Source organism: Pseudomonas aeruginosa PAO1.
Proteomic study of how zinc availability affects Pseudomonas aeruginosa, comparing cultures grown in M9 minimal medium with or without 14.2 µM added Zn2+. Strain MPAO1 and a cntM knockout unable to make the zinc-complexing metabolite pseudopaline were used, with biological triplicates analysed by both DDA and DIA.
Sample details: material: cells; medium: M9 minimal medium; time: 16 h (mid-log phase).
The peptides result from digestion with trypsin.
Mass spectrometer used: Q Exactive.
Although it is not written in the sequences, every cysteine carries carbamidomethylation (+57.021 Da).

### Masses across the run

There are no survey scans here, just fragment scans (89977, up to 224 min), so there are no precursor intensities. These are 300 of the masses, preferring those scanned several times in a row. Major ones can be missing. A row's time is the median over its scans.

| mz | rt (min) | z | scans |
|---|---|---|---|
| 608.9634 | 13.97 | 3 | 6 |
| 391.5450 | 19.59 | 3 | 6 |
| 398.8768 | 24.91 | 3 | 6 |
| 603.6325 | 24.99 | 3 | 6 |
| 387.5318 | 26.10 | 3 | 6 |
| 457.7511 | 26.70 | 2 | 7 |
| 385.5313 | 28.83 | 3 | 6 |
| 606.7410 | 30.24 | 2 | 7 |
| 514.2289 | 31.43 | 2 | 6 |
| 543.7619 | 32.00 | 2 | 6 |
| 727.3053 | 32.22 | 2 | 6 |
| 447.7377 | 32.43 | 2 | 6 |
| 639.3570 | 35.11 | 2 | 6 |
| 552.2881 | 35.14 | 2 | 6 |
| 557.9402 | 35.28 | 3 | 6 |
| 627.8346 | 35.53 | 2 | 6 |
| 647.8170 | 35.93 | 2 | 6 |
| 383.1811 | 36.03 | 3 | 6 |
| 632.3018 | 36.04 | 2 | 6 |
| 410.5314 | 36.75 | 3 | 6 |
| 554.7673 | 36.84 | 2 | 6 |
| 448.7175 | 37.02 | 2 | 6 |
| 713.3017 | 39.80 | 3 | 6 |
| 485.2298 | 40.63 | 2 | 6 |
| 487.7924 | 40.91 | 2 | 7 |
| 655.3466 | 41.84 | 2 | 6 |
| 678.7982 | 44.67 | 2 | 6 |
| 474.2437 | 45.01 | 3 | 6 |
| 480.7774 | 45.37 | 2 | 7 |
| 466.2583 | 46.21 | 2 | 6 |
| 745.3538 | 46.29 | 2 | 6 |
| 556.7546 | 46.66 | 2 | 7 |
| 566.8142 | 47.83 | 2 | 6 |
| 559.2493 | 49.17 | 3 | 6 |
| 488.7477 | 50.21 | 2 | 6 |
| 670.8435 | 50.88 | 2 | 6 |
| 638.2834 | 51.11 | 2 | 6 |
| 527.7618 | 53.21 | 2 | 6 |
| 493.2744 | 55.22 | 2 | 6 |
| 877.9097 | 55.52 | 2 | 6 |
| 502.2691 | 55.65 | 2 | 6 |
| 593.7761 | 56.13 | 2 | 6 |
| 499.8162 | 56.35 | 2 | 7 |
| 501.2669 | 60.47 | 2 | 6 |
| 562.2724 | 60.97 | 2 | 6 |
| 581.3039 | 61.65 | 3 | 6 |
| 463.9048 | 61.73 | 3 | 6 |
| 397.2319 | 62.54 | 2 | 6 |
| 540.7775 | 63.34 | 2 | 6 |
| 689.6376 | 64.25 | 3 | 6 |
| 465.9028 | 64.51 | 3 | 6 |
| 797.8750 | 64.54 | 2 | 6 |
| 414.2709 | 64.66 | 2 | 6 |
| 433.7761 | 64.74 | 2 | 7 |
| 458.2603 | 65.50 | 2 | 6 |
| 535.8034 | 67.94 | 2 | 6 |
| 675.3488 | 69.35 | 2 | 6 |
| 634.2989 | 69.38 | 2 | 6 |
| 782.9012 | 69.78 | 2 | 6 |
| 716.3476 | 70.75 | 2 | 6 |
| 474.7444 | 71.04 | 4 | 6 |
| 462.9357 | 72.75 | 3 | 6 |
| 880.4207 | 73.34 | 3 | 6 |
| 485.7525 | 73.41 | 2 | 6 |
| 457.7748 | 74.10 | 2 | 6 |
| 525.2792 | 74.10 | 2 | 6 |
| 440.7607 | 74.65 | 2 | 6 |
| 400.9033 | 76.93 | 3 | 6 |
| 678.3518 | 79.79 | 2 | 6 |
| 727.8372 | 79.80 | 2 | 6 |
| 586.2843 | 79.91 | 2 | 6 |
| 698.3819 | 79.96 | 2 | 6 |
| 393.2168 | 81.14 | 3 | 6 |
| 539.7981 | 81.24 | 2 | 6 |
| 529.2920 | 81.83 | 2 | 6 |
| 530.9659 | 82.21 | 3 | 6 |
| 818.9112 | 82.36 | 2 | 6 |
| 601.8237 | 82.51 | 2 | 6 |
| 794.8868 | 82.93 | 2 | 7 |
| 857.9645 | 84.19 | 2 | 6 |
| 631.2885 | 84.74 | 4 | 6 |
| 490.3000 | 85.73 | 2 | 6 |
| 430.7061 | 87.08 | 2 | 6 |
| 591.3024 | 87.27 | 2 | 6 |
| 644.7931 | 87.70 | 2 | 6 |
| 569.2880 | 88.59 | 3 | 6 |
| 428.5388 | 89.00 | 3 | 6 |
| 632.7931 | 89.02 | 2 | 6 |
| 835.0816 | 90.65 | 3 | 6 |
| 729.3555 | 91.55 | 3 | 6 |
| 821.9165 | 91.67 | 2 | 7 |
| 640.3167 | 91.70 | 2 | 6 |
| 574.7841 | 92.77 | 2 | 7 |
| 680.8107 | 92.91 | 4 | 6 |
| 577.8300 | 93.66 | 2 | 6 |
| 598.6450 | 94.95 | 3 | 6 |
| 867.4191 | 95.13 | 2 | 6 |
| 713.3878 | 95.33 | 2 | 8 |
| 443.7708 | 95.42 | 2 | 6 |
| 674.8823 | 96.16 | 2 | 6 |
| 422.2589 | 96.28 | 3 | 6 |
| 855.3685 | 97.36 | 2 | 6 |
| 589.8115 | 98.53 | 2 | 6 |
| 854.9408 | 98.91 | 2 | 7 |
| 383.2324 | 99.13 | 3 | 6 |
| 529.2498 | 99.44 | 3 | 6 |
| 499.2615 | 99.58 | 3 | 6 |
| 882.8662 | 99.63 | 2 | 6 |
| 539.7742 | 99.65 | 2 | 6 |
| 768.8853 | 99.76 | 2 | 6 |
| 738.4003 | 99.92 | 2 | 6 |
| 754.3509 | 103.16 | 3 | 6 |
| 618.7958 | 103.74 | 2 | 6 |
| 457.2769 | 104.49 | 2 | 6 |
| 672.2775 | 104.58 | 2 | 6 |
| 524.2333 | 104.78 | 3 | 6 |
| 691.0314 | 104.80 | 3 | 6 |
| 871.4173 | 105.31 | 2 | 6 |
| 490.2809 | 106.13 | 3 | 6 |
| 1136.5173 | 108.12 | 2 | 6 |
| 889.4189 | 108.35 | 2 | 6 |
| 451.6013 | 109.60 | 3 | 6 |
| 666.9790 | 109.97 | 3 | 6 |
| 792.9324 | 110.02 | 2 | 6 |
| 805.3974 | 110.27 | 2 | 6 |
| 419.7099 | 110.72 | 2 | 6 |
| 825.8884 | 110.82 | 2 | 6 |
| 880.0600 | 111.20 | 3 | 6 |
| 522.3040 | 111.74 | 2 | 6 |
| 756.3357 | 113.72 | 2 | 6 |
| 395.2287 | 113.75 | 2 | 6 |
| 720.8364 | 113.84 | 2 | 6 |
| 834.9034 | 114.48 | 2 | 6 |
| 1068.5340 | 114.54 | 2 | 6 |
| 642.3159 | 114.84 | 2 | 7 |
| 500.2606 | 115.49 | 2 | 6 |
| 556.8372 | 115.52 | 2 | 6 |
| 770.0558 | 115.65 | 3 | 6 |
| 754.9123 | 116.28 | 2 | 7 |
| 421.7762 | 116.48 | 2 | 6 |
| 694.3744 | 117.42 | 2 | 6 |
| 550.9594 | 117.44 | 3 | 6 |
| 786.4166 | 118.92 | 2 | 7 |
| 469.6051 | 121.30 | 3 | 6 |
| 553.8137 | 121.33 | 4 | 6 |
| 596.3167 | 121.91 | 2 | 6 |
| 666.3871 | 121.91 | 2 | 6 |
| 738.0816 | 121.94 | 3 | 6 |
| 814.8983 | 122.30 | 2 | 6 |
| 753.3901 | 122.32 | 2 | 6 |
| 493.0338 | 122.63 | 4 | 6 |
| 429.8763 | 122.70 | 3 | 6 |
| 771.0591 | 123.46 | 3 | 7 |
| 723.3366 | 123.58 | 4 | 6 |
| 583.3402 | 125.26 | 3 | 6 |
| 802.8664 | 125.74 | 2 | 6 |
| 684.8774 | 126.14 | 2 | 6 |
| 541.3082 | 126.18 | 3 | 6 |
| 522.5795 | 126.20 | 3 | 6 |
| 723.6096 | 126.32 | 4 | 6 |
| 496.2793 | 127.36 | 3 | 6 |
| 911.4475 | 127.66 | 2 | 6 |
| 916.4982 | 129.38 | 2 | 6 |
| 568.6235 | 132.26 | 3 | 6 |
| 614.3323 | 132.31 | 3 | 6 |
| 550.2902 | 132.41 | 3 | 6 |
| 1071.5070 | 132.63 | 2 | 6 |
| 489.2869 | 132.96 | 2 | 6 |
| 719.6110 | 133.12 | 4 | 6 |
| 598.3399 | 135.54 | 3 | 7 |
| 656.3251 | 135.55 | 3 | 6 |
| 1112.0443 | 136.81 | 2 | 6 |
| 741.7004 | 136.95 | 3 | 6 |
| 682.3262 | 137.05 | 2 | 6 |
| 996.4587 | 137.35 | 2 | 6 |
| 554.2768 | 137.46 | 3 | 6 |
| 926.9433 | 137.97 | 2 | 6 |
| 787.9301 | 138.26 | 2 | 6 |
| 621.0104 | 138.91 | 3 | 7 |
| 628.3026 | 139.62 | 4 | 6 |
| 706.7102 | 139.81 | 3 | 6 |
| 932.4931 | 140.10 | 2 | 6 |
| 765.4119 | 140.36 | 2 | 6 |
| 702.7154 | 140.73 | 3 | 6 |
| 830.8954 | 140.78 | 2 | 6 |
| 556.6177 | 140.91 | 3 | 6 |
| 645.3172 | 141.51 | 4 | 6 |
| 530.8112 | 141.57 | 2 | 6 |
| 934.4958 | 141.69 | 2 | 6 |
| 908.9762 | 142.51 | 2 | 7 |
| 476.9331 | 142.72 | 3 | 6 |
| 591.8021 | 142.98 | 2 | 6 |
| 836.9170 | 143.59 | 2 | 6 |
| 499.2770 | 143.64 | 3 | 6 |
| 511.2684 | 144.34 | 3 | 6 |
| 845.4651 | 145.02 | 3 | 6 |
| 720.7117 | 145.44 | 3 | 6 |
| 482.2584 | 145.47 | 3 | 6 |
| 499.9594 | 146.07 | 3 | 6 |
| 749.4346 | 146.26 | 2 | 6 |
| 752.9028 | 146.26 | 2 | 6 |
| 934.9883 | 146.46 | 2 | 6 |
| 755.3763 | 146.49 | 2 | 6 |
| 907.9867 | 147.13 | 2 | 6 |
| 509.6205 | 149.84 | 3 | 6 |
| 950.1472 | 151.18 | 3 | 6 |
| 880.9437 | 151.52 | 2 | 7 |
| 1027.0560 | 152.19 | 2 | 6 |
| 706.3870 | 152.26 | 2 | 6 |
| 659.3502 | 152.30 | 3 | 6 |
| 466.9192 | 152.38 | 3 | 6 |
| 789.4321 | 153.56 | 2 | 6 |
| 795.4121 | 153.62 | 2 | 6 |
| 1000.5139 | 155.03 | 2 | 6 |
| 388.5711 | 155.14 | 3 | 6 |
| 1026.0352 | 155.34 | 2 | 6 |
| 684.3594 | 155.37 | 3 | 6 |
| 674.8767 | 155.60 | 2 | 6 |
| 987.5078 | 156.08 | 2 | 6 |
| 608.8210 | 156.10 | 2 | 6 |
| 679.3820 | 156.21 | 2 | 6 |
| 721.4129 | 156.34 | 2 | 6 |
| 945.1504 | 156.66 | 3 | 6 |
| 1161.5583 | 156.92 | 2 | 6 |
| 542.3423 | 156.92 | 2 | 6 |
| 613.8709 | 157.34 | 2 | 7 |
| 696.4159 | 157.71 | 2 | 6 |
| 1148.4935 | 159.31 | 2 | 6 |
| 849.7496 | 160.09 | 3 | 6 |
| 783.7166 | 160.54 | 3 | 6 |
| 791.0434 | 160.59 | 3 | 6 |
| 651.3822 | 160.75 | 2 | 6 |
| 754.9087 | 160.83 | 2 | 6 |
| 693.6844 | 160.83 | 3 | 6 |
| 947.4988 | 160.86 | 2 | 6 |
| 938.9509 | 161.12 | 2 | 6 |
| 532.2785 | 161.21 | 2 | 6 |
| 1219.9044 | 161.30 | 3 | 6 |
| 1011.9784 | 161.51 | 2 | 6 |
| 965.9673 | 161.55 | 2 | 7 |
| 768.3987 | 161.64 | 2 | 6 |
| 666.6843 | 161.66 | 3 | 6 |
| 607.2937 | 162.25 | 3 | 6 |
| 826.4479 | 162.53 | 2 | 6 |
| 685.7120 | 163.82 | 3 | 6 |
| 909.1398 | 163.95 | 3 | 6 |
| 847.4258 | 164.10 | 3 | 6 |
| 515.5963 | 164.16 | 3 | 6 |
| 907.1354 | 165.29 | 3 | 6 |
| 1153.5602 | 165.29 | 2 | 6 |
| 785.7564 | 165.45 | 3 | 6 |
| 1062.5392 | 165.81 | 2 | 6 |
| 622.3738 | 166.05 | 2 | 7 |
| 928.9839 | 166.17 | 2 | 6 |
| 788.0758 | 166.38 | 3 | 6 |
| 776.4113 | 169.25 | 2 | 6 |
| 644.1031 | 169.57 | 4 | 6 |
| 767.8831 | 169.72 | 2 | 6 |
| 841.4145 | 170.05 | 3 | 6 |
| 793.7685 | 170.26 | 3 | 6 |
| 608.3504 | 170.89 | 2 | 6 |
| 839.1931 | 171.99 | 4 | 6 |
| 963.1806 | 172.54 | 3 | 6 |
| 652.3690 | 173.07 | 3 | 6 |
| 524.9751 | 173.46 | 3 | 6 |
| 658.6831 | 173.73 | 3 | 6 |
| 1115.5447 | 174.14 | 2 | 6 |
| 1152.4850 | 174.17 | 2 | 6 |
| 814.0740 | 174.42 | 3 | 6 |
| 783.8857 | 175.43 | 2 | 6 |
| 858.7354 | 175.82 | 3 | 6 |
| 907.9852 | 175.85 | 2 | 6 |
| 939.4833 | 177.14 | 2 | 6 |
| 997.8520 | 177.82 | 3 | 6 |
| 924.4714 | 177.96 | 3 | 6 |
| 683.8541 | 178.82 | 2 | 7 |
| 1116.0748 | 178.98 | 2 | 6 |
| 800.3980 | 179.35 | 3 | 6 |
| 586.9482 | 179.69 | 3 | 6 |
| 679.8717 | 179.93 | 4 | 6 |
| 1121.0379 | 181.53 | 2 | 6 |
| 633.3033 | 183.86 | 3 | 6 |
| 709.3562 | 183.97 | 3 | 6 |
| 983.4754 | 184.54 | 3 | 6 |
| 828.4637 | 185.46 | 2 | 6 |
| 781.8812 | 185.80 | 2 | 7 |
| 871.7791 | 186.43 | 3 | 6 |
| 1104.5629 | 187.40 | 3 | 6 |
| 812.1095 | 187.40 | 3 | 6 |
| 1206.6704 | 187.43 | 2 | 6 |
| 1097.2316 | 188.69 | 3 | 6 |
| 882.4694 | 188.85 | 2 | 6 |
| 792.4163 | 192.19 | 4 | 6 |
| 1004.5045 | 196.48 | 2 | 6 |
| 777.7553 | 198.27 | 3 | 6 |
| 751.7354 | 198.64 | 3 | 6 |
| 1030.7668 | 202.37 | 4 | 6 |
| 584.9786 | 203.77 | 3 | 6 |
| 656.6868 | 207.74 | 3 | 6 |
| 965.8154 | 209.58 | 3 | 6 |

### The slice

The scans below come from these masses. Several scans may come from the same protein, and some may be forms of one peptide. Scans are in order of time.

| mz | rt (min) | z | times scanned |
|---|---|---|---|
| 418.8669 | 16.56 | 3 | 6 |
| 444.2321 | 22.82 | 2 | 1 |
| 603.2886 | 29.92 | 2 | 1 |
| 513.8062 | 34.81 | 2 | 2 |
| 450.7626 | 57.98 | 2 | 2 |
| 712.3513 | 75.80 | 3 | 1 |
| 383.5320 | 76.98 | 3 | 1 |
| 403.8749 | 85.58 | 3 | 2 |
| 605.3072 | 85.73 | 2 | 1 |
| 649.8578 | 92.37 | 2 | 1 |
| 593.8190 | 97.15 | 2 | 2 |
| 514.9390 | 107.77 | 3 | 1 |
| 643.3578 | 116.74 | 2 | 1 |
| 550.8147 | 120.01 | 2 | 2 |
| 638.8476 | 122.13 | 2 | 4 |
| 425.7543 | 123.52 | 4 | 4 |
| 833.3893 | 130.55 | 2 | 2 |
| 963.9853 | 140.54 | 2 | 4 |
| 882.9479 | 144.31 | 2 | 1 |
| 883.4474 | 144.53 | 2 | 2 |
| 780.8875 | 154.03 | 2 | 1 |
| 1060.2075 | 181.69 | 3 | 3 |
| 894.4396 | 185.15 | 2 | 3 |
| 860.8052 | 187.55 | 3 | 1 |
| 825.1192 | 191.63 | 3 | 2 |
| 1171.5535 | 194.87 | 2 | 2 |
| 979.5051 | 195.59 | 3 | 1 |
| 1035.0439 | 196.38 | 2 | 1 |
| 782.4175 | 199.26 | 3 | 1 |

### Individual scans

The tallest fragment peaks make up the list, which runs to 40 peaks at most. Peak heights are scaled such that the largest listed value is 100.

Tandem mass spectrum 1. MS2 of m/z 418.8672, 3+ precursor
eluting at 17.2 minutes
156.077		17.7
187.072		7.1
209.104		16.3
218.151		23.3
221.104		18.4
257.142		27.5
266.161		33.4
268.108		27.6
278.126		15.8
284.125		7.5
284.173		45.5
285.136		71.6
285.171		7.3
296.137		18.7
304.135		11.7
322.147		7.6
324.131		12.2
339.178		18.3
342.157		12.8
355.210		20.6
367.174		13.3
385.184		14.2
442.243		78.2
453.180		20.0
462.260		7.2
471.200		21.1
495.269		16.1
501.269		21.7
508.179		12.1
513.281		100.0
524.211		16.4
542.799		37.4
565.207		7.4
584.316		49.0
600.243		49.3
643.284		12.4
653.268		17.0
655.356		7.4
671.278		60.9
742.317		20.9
Peak identities:
284.17 → y2 +HK
355.21 → y3 +A
442.24 → y4 +S
513.28 → y5 +A
257.14 → y5++
584.32 → y6 +A
655.36 → y7 +A
285.14 → b2 +FH
342.16 → b3 +G
471.20 → b4 +E
600.24 → b5 +E
671.28 → b6 +A
742.32 → b7 +A
266.16 → y2-H2O
495.27 → y5-H2O
653.27 → b6-H2O
643.28 → a6
187.07 → internal-GE
209.10 → internal-AH
278.13 → internal-SAH-H2O
296.14 → internal-SAH
324.13 → internal-HGE
367.17 → internal-ASAH
Peptide: FHGEEAAASAHK
Chance of being right: 99%
Other contenders: n/a

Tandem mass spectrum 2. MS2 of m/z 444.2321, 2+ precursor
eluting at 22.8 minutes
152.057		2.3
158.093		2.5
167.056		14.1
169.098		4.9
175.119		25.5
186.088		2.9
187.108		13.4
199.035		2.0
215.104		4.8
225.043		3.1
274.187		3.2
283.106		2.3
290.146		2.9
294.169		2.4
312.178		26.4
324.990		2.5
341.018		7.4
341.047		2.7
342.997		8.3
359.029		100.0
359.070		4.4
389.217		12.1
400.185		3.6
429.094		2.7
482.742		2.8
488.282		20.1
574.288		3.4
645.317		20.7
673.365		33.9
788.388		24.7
Peak identities:
175.12 → y1 +R
290.15 → y2 +D
389.22 → y3 +V
488.28 → y4 +V
673.37 → y6 +GQ
788.39 → y7 +D
215.10 → b2 +VD
400.19 → b4 +GQ
158.09 → y1-NH3
187.11 → a2
Peptide: VDGQVVDR
Chance of being right: 99%
Other contenders: n/a

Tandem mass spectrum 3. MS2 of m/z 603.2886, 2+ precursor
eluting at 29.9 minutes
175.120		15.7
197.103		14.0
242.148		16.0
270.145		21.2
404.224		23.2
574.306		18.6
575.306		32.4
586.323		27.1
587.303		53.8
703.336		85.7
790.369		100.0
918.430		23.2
Peak identities:
175.12 → y1 +R
404.22 → y4 +ASA
703.34 → y7 +PSD
790.37 → y8 +S
918.43 → y9 +Q
270.15 → b3-H2O
242.15 → internal-LQ
Peptide: SSLQSPSDASAR
Chance of being right: 90%
Other contenders: n/a

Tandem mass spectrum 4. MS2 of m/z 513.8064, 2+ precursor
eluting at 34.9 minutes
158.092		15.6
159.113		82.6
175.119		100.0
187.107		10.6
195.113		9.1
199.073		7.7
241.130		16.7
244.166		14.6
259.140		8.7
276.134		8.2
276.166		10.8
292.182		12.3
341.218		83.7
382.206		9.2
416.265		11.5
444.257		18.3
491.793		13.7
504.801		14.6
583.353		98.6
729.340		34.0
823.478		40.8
Peak identities:
175.12 → y1 +R
276.17 → y2 +T
583.35 → y5 +PPL
292.18 → y5++
187.11 → b2 +SV
444.26 → b4 +TR
158.09 → y1-NH3
259.14 → y2-NH3
823.48 → y7-NH3
159.11 → a2
504.80 → precursor-H2O++
195.11 → internal-PP
Peptide: SVTRPPLTR
Chance of being right: 99%
Other contenders: n/a

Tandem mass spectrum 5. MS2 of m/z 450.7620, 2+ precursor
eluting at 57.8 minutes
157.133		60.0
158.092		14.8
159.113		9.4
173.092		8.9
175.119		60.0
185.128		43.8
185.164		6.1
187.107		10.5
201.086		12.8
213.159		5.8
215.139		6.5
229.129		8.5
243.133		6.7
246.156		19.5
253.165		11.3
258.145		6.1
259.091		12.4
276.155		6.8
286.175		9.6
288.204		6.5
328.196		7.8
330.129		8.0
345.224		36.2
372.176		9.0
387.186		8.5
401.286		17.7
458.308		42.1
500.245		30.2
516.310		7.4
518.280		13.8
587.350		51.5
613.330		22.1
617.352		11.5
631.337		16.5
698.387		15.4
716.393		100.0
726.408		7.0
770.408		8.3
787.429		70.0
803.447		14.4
Peak identities:
175.12 → y1 +R
246.16 → y2 +A
345.22 → y3 +V
458.31 → y4 +I
587.35 → y5 +E
716.39 → y6 +E
787.43 → y7 +A
185.13 → b2 +LA
726.41 → b7
158.09 → y1-NH3
229.13 → y2-NH3
328.20 → y3-NH3
698.39 → y6-H2O
770.41 → y7-NH3
157.13 → a2
286.18 → a3
173.09 → internal-AE-CO
185.16 → internal-IV-CO
201.09 → internal-AE
213.16 → internal-IV
215.14 → internal-EI-CO
243.13 → internal-EI
259.09 → internal-EE
330.13 → internal-AEE
372.18 → internal-EEI
Peptide: LAEEIVAR
Chance of being right: 99%
Other contenders: n/a
Apparently also in the isolation window: LRDDILR, charge 2, m/z 450.77; its peaks: y2 288.20, y3 401.29, b4 500.25, y4 516.31, b5 613.33, y5 631.34

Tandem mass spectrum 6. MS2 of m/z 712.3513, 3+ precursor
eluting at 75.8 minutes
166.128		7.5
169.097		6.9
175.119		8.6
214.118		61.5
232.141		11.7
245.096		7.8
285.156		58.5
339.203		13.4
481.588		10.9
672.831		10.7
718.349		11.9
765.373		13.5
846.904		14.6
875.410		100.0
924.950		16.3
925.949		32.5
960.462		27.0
Peak identities: no ion series assigned
Peptide: no confident match

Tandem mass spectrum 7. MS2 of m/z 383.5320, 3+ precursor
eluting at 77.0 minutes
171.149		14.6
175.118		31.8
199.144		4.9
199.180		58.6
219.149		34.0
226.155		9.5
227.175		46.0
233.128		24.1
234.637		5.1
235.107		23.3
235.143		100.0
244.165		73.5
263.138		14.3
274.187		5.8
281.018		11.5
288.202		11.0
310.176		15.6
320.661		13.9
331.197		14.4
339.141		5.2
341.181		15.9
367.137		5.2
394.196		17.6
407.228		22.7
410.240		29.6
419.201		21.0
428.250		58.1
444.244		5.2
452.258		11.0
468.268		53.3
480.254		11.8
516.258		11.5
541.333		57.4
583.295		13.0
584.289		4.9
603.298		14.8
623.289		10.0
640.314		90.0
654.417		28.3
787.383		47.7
Peak identities:
175.12 → y1 +R
274.19 → y2 +V
468.27 → y4 +GH
234.64 → y4++
583.30 → y5 +D
640.31 → y6 +G
320.66 → y6++
787.38 → y7 +F
394.20 → y7++
263.14 → b2 +YV
623.29 → y6-NH3
235.14 → a2
367.14 → internal-GDGH
Peptide: YVVFGDGHVR
Chance of being right: 99%
Other contenders: n/a

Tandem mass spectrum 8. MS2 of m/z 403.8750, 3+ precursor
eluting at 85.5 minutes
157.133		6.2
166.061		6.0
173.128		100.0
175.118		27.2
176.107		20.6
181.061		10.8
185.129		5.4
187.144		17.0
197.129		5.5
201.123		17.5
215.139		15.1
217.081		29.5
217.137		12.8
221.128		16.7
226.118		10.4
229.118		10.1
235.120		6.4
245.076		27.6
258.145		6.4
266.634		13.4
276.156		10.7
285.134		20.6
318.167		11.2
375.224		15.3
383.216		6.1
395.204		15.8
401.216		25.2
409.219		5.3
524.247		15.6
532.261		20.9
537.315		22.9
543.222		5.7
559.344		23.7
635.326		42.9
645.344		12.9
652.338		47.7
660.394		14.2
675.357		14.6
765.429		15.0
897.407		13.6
Peak identities:
537.32 → y4
652.34 → y5 +D
765.43 → y6 +I
383.22 → y6++
201.12 → b2 +SL
532.26 → b9++
173.13 → a2
Peptide: SLDEIDSFRK
Chance of being right: 99%
Other contenders: n/a

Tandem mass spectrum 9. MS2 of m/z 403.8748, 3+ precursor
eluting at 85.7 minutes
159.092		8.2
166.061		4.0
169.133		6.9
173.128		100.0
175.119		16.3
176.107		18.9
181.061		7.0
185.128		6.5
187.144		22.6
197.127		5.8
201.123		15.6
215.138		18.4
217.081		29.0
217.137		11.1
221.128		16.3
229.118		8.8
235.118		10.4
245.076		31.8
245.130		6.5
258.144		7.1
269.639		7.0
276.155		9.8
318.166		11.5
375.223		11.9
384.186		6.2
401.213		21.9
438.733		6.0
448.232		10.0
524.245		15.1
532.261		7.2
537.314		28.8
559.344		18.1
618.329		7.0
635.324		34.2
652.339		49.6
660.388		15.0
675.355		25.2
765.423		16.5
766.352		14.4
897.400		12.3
The same precursor as scan 8 and at about the same time. Recurring here: scan 8's b2, b9++, y4, y5 and y6.
Peak identities:
537.31 → y4
652.34 → y5 +D
765.42 → y6 +I
201.12 → b2 +SL
532.26 → b9++
635.32 → y5-NH3
318.17 → y5-NH3++
438.73 → y7-H2O++
173.13 → a2
Peptide: SLDEIDSFRK
Chance of being right: 99%
Other contenders: n/a

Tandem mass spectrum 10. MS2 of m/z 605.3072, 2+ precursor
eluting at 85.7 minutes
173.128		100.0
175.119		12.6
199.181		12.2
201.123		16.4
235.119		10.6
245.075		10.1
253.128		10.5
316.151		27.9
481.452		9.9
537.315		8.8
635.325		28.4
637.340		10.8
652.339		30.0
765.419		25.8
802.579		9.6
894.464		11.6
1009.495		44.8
The same neutral mass as scan 9, in a different charge state and at about the same time. Recurring here: that scan's b2, y4, y5 and y6.
Peak identities:
537.32 → y4
652.34 → y5 +D
765.42 → y6 +I
894.46 → y7 +E
1009.50 → y8 +D
201.12 → b2 +SL
316.15 → b3 +D
635.33 → y5-NH3
173.13 → a2
245.08 → internal-DE
Peptide: SLDEIDSFRK
Chance of being right: 99%
Other contenders: n/a

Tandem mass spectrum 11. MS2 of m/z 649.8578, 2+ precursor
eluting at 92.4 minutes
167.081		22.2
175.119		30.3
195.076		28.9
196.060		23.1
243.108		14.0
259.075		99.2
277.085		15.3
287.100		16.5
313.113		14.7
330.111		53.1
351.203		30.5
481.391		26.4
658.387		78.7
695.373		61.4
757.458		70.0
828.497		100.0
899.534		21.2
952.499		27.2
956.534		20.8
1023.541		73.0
Peak identities:
175.12 → y1 +R
658.39 → y6
757.46 → y7 +V
828.50 → y8 +A
899.53 → y9 +A
243.11 → internal-NGA
287.10 → internal-DNG
Peptide: LDNGAAVAIVAER
Chance of being right: 99%
Other contenders: n/a

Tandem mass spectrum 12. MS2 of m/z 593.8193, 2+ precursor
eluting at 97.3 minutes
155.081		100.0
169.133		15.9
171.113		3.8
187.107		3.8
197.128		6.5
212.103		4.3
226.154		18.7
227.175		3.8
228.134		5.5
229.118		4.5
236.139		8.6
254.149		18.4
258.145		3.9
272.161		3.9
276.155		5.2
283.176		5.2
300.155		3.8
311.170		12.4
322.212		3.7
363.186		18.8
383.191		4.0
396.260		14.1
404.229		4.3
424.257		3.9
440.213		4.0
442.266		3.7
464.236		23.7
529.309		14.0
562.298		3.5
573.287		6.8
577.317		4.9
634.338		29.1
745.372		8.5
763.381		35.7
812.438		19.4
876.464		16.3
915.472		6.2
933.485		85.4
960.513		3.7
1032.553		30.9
Peak identities:
276.16 → y2 +EK
363.19 → y3 +S
464.24 → y4 +T
577.32 → y5 +L
634.34 → y6 +G
763.38 → y7 +E
876.46 → y8 +L
933.49 → y9 +G
1032.55 → y10 +V
155.08 → b2 +GP
254.15 → b3 +V
311.17 → b4 +G
424.26 → b5 +L
258.15 → y2-H2O
745.37 → y7-H2O
915.47 → y9-H2O
236.14 → b3-H2O
226.15 → a3
283.18 → a4
396.26 → a5
169.13 → internal-PV-CO
171.11 → internal-GL
197.13 → internal-PV
272.16 → internal-GLT
300.16 → internal-GLE
Peptide: GPVGLEGLTSEK
Chance of being right: 99%
Other contenders: n/a

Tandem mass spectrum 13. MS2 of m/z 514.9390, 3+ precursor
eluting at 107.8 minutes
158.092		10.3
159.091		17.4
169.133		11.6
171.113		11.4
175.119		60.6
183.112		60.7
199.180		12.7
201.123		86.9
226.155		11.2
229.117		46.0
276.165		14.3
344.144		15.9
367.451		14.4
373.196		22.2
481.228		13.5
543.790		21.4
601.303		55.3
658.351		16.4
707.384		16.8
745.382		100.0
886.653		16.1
Peak identities:
175.12 → y1 +R
276.17 → y2 +T
745.38 → y6
373.20 → y6++
543.79 → y9++ +IDL
601.30 → y10++ +D
707.38 → y12++ +VL
229.12 → b2 +EV
158.09 → y1-NH3
201.12 → a2
226.16 → internal-PK
344.14 → internal-DID
Peptide: EVLDIDLPKDETR
Chance of being right: 99%
Other contenders: n/a

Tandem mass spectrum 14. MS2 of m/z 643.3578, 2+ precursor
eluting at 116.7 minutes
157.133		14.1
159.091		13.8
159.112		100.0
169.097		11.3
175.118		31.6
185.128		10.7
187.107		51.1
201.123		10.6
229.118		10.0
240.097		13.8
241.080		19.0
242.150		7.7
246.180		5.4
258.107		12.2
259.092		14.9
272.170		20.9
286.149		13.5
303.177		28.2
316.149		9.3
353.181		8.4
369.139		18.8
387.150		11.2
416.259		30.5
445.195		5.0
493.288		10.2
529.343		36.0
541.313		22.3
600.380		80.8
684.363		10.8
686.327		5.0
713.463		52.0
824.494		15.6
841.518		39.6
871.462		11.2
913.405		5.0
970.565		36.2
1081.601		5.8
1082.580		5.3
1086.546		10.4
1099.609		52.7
Peak identities:
175.12 → y1 +R
303.18 → y2 +Q
416.26 → y3 +I
529.34 → y4 +L
600.38 → y5 +A
713.46 → y6 +L
841.52 → y7 +Q
970.57 → y8 +E
1099.61 → y9 +E
187.11 → b2 +SV
316.15 → b3 +E
445.20 → b4 +E
686.33 → b6 +QL
286.15 → y2-NH3
824.49 → y7-NH3
1081.60 → y9-H2O
1082.58 → y9-NH3
169.10 → b2-H2O
159.11 → a2
157.13 → internal-LA-CO
185.13 → internal-LA
201.12 → internal-VE-CO
229.12 → internal-VE
240.10 → internal-EQ-H2O
241.08 → internal-EE-H2O
242.15 → internal-QL
258.11 → internal-EQ
259.09 → internal-EE
369.14 → internal-EEQ-H2O
387.15 → internal-EEQ
Peptide: SVEEQLALIQR
Chance of being right: 99%
Other contenders: n/a

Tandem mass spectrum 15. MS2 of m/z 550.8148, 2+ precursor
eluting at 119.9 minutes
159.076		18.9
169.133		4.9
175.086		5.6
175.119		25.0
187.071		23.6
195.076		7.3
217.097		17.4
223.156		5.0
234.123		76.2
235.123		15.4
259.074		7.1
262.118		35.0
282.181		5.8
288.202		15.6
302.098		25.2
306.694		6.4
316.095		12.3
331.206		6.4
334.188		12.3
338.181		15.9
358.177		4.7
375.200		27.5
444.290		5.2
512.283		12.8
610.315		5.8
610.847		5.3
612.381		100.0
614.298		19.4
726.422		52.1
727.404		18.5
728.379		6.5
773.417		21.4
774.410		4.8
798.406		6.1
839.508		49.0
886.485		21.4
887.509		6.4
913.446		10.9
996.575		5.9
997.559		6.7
Peak identities:
175.12 → y1 +R
331.21 → y3 +VG
444.29 → y4 +L
612.38 → y6 +PA
306.69 → y6++
726.42 → y7 +N
839.51 → y8 +L
262.12 → b2 +NF
375.20 → b3 +L
358.18 → b3-NH3
234.12 → a2
282.18 → internal-PAL
Peptide: NFLNPALVGR
Chance of being right: 99%
Other contenders: n/a

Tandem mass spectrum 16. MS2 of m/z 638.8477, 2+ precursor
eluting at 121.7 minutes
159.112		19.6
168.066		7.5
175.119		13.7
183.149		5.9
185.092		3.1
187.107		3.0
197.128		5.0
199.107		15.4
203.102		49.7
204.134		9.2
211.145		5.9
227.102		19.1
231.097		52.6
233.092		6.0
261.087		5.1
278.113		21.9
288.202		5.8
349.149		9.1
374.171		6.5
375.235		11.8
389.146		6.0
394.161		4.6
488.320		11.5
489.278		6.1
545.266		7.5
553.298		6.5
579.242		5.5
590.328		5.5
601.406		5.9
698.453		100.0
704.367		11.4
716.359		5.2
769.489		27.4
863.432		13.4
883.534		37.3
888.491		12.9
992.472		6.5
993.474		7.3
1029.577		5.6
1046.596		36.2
Peak identities:
175.12 → y1 +R
288.20 → y2 +I
375.24 → y3 +S
488.32 → y4 +L
601.41 → y5 +I
698.45 → y6 +P
769.49 → y7 +A
883.53 → y8 +N
1046.60 → y9 +Y
231.10 → b2 +TE
394.16 → b3 +Y
579.24 → b5 +NA
1029.58 → y9-NH3
203.10 → a2
183.15 → internal-PI-CO
211.15 → internal-PI
278.11 → internal-YN
349.15 → internal-YNA
Peptide: TEYNAPILSIR
Chance of being right: 99%
Other contenders: n/a

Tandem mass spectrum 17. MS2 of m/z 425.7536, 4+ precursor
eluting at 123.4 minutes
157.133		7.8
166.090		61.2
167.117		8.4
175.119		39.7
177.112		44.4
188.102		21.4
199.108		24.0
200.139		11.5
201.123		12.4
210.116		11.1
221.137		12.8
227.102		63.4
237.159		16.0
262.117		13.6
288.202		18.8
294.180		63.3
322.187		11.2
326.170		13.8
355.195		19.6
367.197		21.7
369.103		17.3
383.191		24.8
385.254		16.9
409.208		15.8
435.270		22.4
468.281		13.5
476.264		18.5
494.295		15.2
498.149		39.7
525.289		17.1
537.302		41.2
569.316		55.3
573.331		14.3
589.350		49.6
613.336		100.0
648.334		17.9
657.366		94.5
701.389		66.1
Peak identities: no ion series assigned
Peptide: unknown

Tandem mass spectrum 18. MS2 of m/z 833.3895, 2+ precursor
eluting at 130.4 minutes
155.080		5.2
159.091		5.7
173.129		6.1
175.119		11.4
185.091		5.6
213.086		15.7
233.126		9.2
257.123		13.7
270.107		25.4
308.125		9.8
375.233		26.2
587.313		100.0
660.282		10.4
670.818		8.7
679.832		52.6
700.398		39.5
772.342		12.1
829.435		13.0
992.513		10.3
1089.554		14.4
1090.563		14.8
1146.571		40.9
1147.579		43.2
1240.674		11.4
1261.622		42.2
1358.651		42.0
Peak identities:
175.12 → y1 +R
375.23 → y3 +SL
587.31 → y5 +PD
700.40 → y6 +L
829.44 → y7 +E
992.51 → y8 +Y
1089.55 → y9 +P
1146.57 → y10 +G
1261.62 → y11 +D
1358.65 → y12 +P
679.83 → y12++
308.13 → b3 +SGY
670.82 → y12-H2O++
155.08 → internal-GP
185.09 → internal-PD-CO
213.09 → internal-PD
270.11 → internal-PDG
1090.56 → y9 isotope
1147.58 → y10 isotope
Peptide: SGYPDGPYELPDSLR
Chance of being right: 99%
Other contenders: n/a

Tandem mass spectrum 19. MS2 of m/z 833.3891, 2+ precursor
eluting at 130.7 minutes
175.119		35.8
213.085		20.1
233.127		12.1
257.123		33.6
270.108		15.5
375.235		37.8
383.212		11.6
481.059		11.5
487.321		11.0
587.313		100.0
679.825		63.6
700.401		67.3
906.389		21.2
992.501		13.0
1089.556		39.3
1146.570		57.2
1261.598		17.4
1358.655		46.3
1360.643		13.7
Same precursor as scan 18 and at about the same time. Recurring here: that scan's y5, y6, y8, y9, y10, y11, y12 and y12++.
Peak identities:
175.12 → y1 +R
375.24 → y3 +SL
587.31 → y5 +PD
700.40 → y6 +L
992.50 → y8 +YE
1089.56 → y9 +P
1146.57 → y10 +G
1261.60 → y11 +D
1358.66 → y12 +P
679.83 → y12++
213.09 → internal-PD
270.11 → internal-PDG
Peptide: SGYPDGPYELPDSLR
Chance of being right: 99%
Other contenders: n/a

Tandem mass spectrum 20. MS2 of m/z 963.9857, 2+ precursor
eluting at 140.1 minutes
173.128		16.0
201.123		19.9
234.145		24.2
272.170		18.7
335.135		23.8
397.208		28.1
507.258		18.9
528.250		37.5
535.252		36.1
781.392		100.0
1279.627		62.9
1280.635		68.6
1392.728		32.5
Peak identities:
234.15 → y2 +SK
397.21 → y3 +Y
528.25 → y4 +M
781.39 → y7 +PGV
1279.63 → y12
1392.73 → y13 +I
201.12 → b2 +SL
535.25 → b5 +GNY
173.13 → a2
507.26 → a5
335.14 → internal-GNY
1280.64 → y12 isotope
Peptide: SLGNYIGIQEAPGVMYSK
Chance of being right: 90%
Other contenders: n/a

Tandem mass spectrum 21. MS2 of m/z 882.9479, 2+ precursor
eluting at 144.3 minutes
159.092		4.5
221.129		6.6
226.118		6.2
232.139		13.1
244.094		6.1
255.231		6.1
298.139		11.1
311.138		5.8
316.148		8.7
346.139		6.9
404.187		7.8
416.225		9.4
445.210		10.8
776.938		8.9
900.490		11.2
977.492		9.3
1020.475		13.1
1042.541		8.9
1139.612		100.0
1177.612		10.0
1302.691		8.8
Peak identities:
232.14 → y2 +GR
404.19 → y4 +GD
900.49 → y9
1139.61 → y12 +PAA
316.15 → b3 +VDT
298.14 → b3-H2O
445.21 → b4-H2O
311.14 → internal-FY
Peptide: VDTFYPAAGLVQVGDGR
Chance of being right: 90%
Other contenders: n/a

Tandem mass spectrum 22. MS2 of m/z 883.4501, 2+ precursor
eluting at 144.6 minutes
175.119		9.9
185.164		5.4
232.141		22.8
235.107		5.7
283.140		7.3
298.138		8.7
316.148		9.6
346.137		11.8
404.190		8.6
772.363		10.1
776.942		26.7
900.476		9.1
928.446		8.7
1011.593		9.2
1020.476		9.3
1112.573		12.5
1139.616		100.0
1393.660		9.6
Peak identities:
175.12 → y1 +R
232.14 → y2 +G
404.19 → y4 +GD
900.48 → y9
1139.62 → y12 +PAA
316.15 → b3 +VDT
298.14 → b3-H2O
Peptide: VDTFYPAAGLVQVGDGR as its M+1 isotope
Chance of being right: 90%
Other contenders: n/a

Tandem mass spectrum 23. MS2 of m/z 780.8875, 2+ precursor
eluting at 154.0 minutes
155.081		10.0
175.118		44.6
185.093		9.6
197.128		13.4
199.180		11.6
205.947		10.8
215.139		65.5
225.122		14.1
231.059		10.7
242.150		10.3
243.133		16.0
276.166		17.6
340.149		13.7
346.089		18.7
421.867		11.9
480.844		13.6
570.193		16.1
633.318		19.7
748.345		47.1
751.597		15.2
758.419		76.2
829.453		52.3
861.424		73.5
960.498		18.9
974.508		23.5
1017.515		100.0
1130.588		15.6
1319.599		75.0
Peak identities:
175.12 → y1 +R
758.42 → y6
829.45 → y7 +A
960.50 → y8 +M
1017.52 → y9 +G
1130.59 → y10 +L
Peptide: EAETLGMAPELMLR
Chance of being right: 90%
Other contenders: n/a

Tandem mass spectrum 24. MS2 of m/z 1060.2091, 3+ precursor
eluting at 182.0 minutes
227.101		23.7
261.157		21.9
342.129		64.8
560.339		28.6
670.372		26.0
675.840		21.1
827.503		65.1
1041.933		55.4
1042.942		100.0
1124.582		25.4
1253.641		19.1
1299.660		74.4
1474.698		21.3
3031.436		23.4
Peak identities:
261.16 → y2 +NK
560.34 → y5 +SVL
827.50 → y8 +PVA
1299.66 → y12
670.37 → b6
1124.58 → b10
675.84 → b12++ +PE
227.10 → internal-PE
342.13 → internal-PED
Peptide: LKEGELPEDLPEIELSSPEDMPVASVLNK
Chance of being right: 90%
Other contenders: n/a

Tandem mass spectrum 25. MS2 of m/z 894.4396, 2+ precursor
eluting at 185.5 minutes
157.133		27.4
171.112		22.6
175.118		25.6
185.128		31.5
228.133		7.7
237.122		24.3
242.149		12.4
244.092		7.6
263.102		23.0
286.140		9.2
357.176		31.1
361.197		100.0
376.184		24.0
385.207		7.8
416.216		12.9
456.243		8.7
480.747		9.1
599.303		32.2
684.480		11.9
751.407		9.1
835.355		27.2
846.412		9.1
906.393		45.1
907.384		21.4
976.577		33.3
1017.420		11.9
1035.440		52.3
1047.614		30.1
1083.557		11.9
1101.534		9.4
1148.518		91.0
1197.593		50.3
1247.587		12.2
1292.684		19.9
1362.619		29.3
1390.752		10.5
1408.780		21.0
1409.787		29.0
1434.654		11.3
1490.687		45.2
Peak identities:
175.12 → y1 +R
361.20 → y2 +W
835.36 → y6
906.39 → y7 +A
1035.44 → y8 +E
1148.52 → y9 +L
1247.59 → y10 +V
1362.62 → y11 +D
185.13 → b2 +AL
1017.42 → y8-H2O
157.13 → a2
171.11 → internal-LG
242.15 → internal-LGA
244.09 → internal-GAD
286.14 → internal-ADV
357.18 → internal-LGAD
Peptide: ALLGADVLEATEEDWR
Chance of being right: 99%
Other contenders: n/a

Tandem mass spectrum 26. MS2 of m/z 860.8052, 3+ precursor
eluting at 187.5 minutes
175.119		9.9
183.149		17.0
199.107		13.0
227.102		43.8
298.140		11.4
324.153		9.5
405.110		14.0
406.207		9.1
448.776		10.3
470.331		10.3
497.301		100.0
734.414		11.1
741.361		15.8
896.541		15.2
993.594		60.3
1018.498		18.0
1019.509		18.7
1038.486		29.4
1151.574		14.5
Peak identities:
470.33 → y4
896.54 → y8
448.78 → y8++
993.59 → y9 +P
497.30 → y9++
741.36 → b6
1038.49 → b9 +PEA
1151.57 → b10 +L
183.15 → a2
199.11 → internal-TP
227.10 → internal-PE
298.14 → internal-PEA
324.15 → internal-PEP
Peptide: LPQSEWPEALPEPLPPEVTPLLK
Chance of being right: 90%
Other contenders: n/a

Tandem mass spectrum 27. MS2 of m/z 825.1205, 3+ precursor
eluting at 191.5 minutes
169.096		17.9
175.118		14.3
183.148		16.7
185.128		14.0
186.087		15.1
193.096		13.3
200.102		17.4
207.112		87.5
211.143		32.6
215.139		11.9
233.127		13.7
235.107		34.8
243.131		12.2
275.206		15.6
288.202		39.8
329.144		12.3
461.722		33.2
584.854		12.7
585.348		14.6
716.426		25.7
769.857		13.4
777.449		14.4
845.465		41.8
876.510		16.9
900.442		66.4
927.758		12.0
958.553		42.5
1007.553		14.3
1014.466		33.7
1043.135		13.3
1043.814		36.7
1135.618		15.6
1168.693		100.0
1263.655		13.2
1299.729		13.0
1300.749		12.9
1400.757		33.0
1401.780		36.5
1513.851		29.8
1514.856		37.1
Peak identities:
275.21 → y2 +KK
716.43 → y7
845.47 → y8 +E
958.55 → y9 +L
1168.69 → y11 +PL
584.85 → y11++
1299.73 → y12 +M
1400.76 → y13 +T
1513.85 → y14 +L
235.11 → b2 +AY
207.11 → a2
183.15 → internal-PL-CO
186.09 → internal-GQ
200.10 → internal-AQ
211.14 → internal-PL
215.14 → internal-LT
243.13 → internal-LE
329.14 → internal-QEA
1514.86 → y14 isotope
Peptide: AYGQEAQVILTMPLLEGLDGVKK
Chance of being right: 90%
Other contenders: n/a

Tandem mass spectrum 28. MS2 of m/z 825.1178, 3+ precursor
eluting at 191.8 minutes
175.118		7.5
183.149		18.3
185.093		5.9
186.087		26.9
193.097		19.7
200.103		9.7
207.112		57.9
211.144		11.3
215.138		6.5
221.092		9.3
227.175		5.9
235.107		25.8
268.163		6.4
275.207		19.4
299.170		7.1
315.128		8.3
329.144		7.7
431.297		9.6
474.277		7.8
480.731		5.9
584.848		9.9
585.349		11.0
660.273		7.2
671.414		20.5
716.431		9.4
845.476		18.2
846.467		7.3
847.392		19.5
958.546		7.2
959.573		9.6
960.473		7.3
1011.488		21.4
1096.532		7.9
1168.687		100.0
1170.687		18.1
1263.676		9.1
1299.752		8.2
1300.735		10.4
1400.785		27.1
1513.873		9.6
The same precursor as scan 27 and at about the same time. The peaks in common include that scan's y7, y8, y9, y11, y11++, y12, y13 and y14.
Peak identities:
275.21 → y2 +KK
431.30 → y4 +GV
716.43 → y7 +GLD
845.48 → y8 +E
958.55 → y9 +L
1168.69 → y11 +PL
584.85 → y11++
1299.75 → y12 +M
1400.79 → y13 +T
1513.87 → y14 +L
235.11 → b2 +AY
847.39 → b8
960.47 → b9 +I
207.11 → a2
183.15 → internal-PL-CO
186.09 → internal-GQ
193.10 → internal-YG-CO
200.10 → internal-AQ
211.14 → internal-PL
215.14 → internal-LT
221.09 → internal-YG
227.18 → internal-IL
299.17 → internal-AQV
315.13 → internal-GQE
329.14 → internal-QEA
585.35 → y11++ isotope
Peptide: AYGQEAQVILTMPLLEGLDGVKK
Chance of being right: 99%
Other contenders: n/a

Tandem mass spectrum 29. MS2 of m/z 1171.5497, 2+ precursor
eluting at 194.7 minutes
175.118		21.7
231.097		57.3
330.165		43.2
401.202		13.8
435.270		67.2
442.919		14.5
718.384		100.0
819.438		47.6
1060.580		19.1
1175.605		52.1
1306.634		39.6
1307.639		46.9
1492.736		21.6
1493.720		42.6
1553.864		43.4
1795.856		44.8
Peak identities:
175.12 → y1 +R
435.27 → y3 +FI
718.38 → y6 +PAD
819.44 → y7 +T
1060.58 → y9 +QL
1175.61 → y10 +D
1306.63 → y11 +M
1492.74 → y12 +W
231.10 → b2 +TE
330.17 → b3 +V
401.20 → b4 +A
1307.64 → y11 isotope
Peptide: TEVAFNSTWMDQLTPADFIR
Chance of being right: 90%
Other contenders: n/a

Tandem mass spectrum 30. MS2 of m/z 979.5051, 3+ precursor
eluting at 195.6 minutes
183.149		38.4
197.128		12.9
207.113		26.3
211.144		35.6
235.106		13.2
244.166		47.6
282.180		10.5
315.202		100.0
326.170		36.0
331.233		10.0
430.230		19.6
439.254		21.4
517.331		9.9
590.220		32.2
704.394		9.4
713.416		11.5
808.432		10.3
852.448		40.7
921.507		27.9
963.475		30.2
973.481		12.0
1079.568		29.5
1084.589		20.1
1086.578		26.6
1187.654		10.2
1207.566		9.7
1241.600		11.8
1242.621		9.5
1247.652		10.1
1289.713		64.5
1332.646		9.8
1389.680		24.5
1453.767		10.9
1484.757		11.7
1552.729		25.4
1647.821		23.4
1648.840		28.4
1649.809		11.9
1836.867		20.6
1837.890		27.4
Peak identities:
331.23 → y3 +ALK
517.33 → y5 +SV
852.45 → y8 +GYD
1079.57 → y10 +VQ
1289.71 → y12 +PL
235.11 → b2 +YA
1484.76 → b13
1647.82 → b14 +Y
963.48 → y9-NH3
1207.57 → b11-NH3
207.11 → a2
282.18 → internal-PIA
Peptide: YASNQPIAIHEFLYPLVQGYDSVALK
Chance of being right: 90%
Other contenders: n/a

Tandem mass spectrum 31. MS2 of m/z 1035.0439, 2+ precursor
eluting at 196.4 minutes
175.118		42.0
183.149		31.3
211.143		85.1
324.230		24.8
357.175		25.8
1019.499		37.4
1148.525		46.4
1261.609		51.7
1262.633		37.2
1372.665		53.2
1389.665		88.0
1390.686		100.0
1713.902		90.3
Peak identities:
175.12 → y1 +R
1019.50 → y9
1148.53 → y10 +E
1261.61 → y11 +L
1389.67 → y12 +Q
357.18 → b3 +LDQ
1372.67 → y12-NH3
183.15 → internal-PL-CO
211.14 → internal-PL
Peptide: LDQPLIQLESDVEEATLR
Chance of being right: 90%
Other contenders: n/a

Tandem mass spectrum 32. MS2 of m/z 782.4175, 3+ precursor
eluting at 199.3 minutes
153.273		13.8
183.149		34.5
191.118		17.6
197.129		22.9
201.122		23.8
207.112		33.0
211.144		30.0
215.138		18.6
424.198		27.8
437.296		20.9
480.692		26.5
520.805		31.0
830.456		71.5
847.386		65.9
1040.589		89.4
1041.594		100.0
Compared with scan 28, this peptide measures about 128.10 Da lighter. Shared peaks include that scan's b8. Shifted by that mass, divided by the ion's charge: that scan's y9 to 830.46 (y8 here), y11 to 1040.59 (y10 here), y11++ to 520.81 (y10++ here).
Peak identities:
830.46 → y8
1040.59 → y10 +PL
520.81 → y10++
847.39 → b8
207.11 → a2
183.15 → internal-PL-CO
197.13 → internal-LT-H2O
211.14 → internal-PL
215.14 → internal-LT
1041.59 → y10 isotope
Peptide: AYGQEAQVILTMPLLEGLDGVK
Chance of being right: 60%
Other contenders: n/a

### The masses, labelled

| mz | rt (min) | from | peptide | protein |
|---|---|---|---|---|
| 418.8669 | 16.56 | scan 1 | FHGEEAAASAHK | tyrS2 |
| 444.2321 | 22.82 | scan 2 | VDGQVVDR | tyrS2 |
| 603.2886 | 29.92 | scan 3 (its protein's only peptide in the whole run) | SSLQSPSDASAR | Probable transporter (Q9I6E1) (rests on one peptide) |
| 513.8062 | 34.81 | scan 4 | SVTRPPLTR | tyrS2 |
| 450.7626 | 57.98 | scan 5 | LAEEIVAR | tyrS2 |
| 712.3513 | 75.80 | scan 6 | not assigned | - |
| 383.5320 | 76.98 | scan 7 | YVVFGDGHVR | proA |
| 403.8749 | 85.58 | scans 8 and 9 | SLDEIDSFRK | tyrS2 |
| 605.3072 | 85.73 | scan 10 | SLDEIDSFRK | tyrS2 |
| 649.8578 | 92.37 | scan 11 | LDNGAAVAIVAER | Probable Resistance-Nodulation-Cell Division (RND) efflux membrane fusion protein (Q9HW28) |
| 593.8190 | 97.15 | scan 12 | GPVGLEGLTSEK | proA |
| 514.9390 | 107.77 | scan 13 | EVLDIDLPKDETR | rnd |
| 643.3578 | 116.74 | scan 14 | SVEEQLALIQR | tyrS2 |
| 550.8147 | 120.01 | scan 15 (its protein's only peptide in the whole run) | NFLNPALVGR | nqrB (rests on one peptide) |
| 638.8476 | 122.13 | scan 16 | TEYNAPILSIR | proA |
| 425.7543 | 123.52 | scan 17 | not assigned | - |
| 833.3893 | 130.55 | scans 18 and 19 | SGYPDGPYELPDSLR | rnd |
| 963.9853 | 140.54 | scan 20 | SLGNYIGIQEAPGVMYSK | tyrS2 |
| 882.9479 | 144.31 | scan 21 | VDTFYPAAGLVQVGDGR | rnd |
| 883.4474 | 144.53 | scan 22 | VDTFYPAAGLVQVGDGR as its M+1 isotope | rnd |
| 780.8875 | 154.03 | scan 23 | EAETLGMAPELMLR | rnd |
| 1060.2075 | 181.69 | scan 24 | LKEGELPEDLPEIELSSPEDMPVASVLNK | tyrS2 |
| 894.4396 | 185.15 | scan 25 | ALLGADVLEATEEDWR | proA |
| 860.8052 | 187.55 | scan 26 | LPQSEWPEALPEPLPPEVTPLLK | rnd |
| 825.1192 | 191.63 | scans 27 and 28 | AYGQEAQVILTMPLLEGLDGVKK | tyrS2 |
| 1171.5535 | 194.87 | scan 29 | TEVAFNSTWMDQLTPADFIR | tyrS2 |
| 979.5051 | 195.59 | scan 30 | YASNQPIAIHEFLYPLVQGYDSVALK | tyrS2 |
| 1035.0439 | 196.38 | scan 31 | LDQPLIQLESDVEEATLR | Probable Resistance-Nodulation-Cell Division (RND) efflux membrane fusion protein (Q9HW28) |
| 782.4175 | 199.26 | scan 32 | AYGQEAQVILTMPLLEGLDGVK (uncertain) | tyrS2, if the peptide is right |

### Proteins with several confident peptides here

- Scans 1, 2, 4, 5, 8, 9, 10, 14, 20, 24, 27, 28, 29 and 30: 11 peptides of Tyrosine--tRNA ligase 2 (tyrS2, Q9I5Q3). These scans cover residues 3-13, 86-94, 117-136, 156-181, 204-226, 230-247, 267-276, 291-310, 316-344 and 365-372 of its 399 residues. Scan 32 may belong here too.
- Scans 7, 12, 16 and 25: 4 peptides of Gamma-glutamyl phosphate reductase (proA, Q9HX20). These scans cover residues 299-325 and 399-420 of its 421 residues.
- Scans 11 and 31: 2 peptides of Probable Resistance-Nodulation-Cell Division (RND) efflux membrane fusion protein (PA4374, Q9HW28). These scans cover residues 93-110 and 358-370 of its 376 residues.
- Scans 13, 18, 19, 21, 22, 23 and 26: 5 peptides of Ribonuclease D (rnd, Q9I450). These scans cover residues 37-53, 127-139, 288-310, 319-332 and 342-356 of its 374 residues.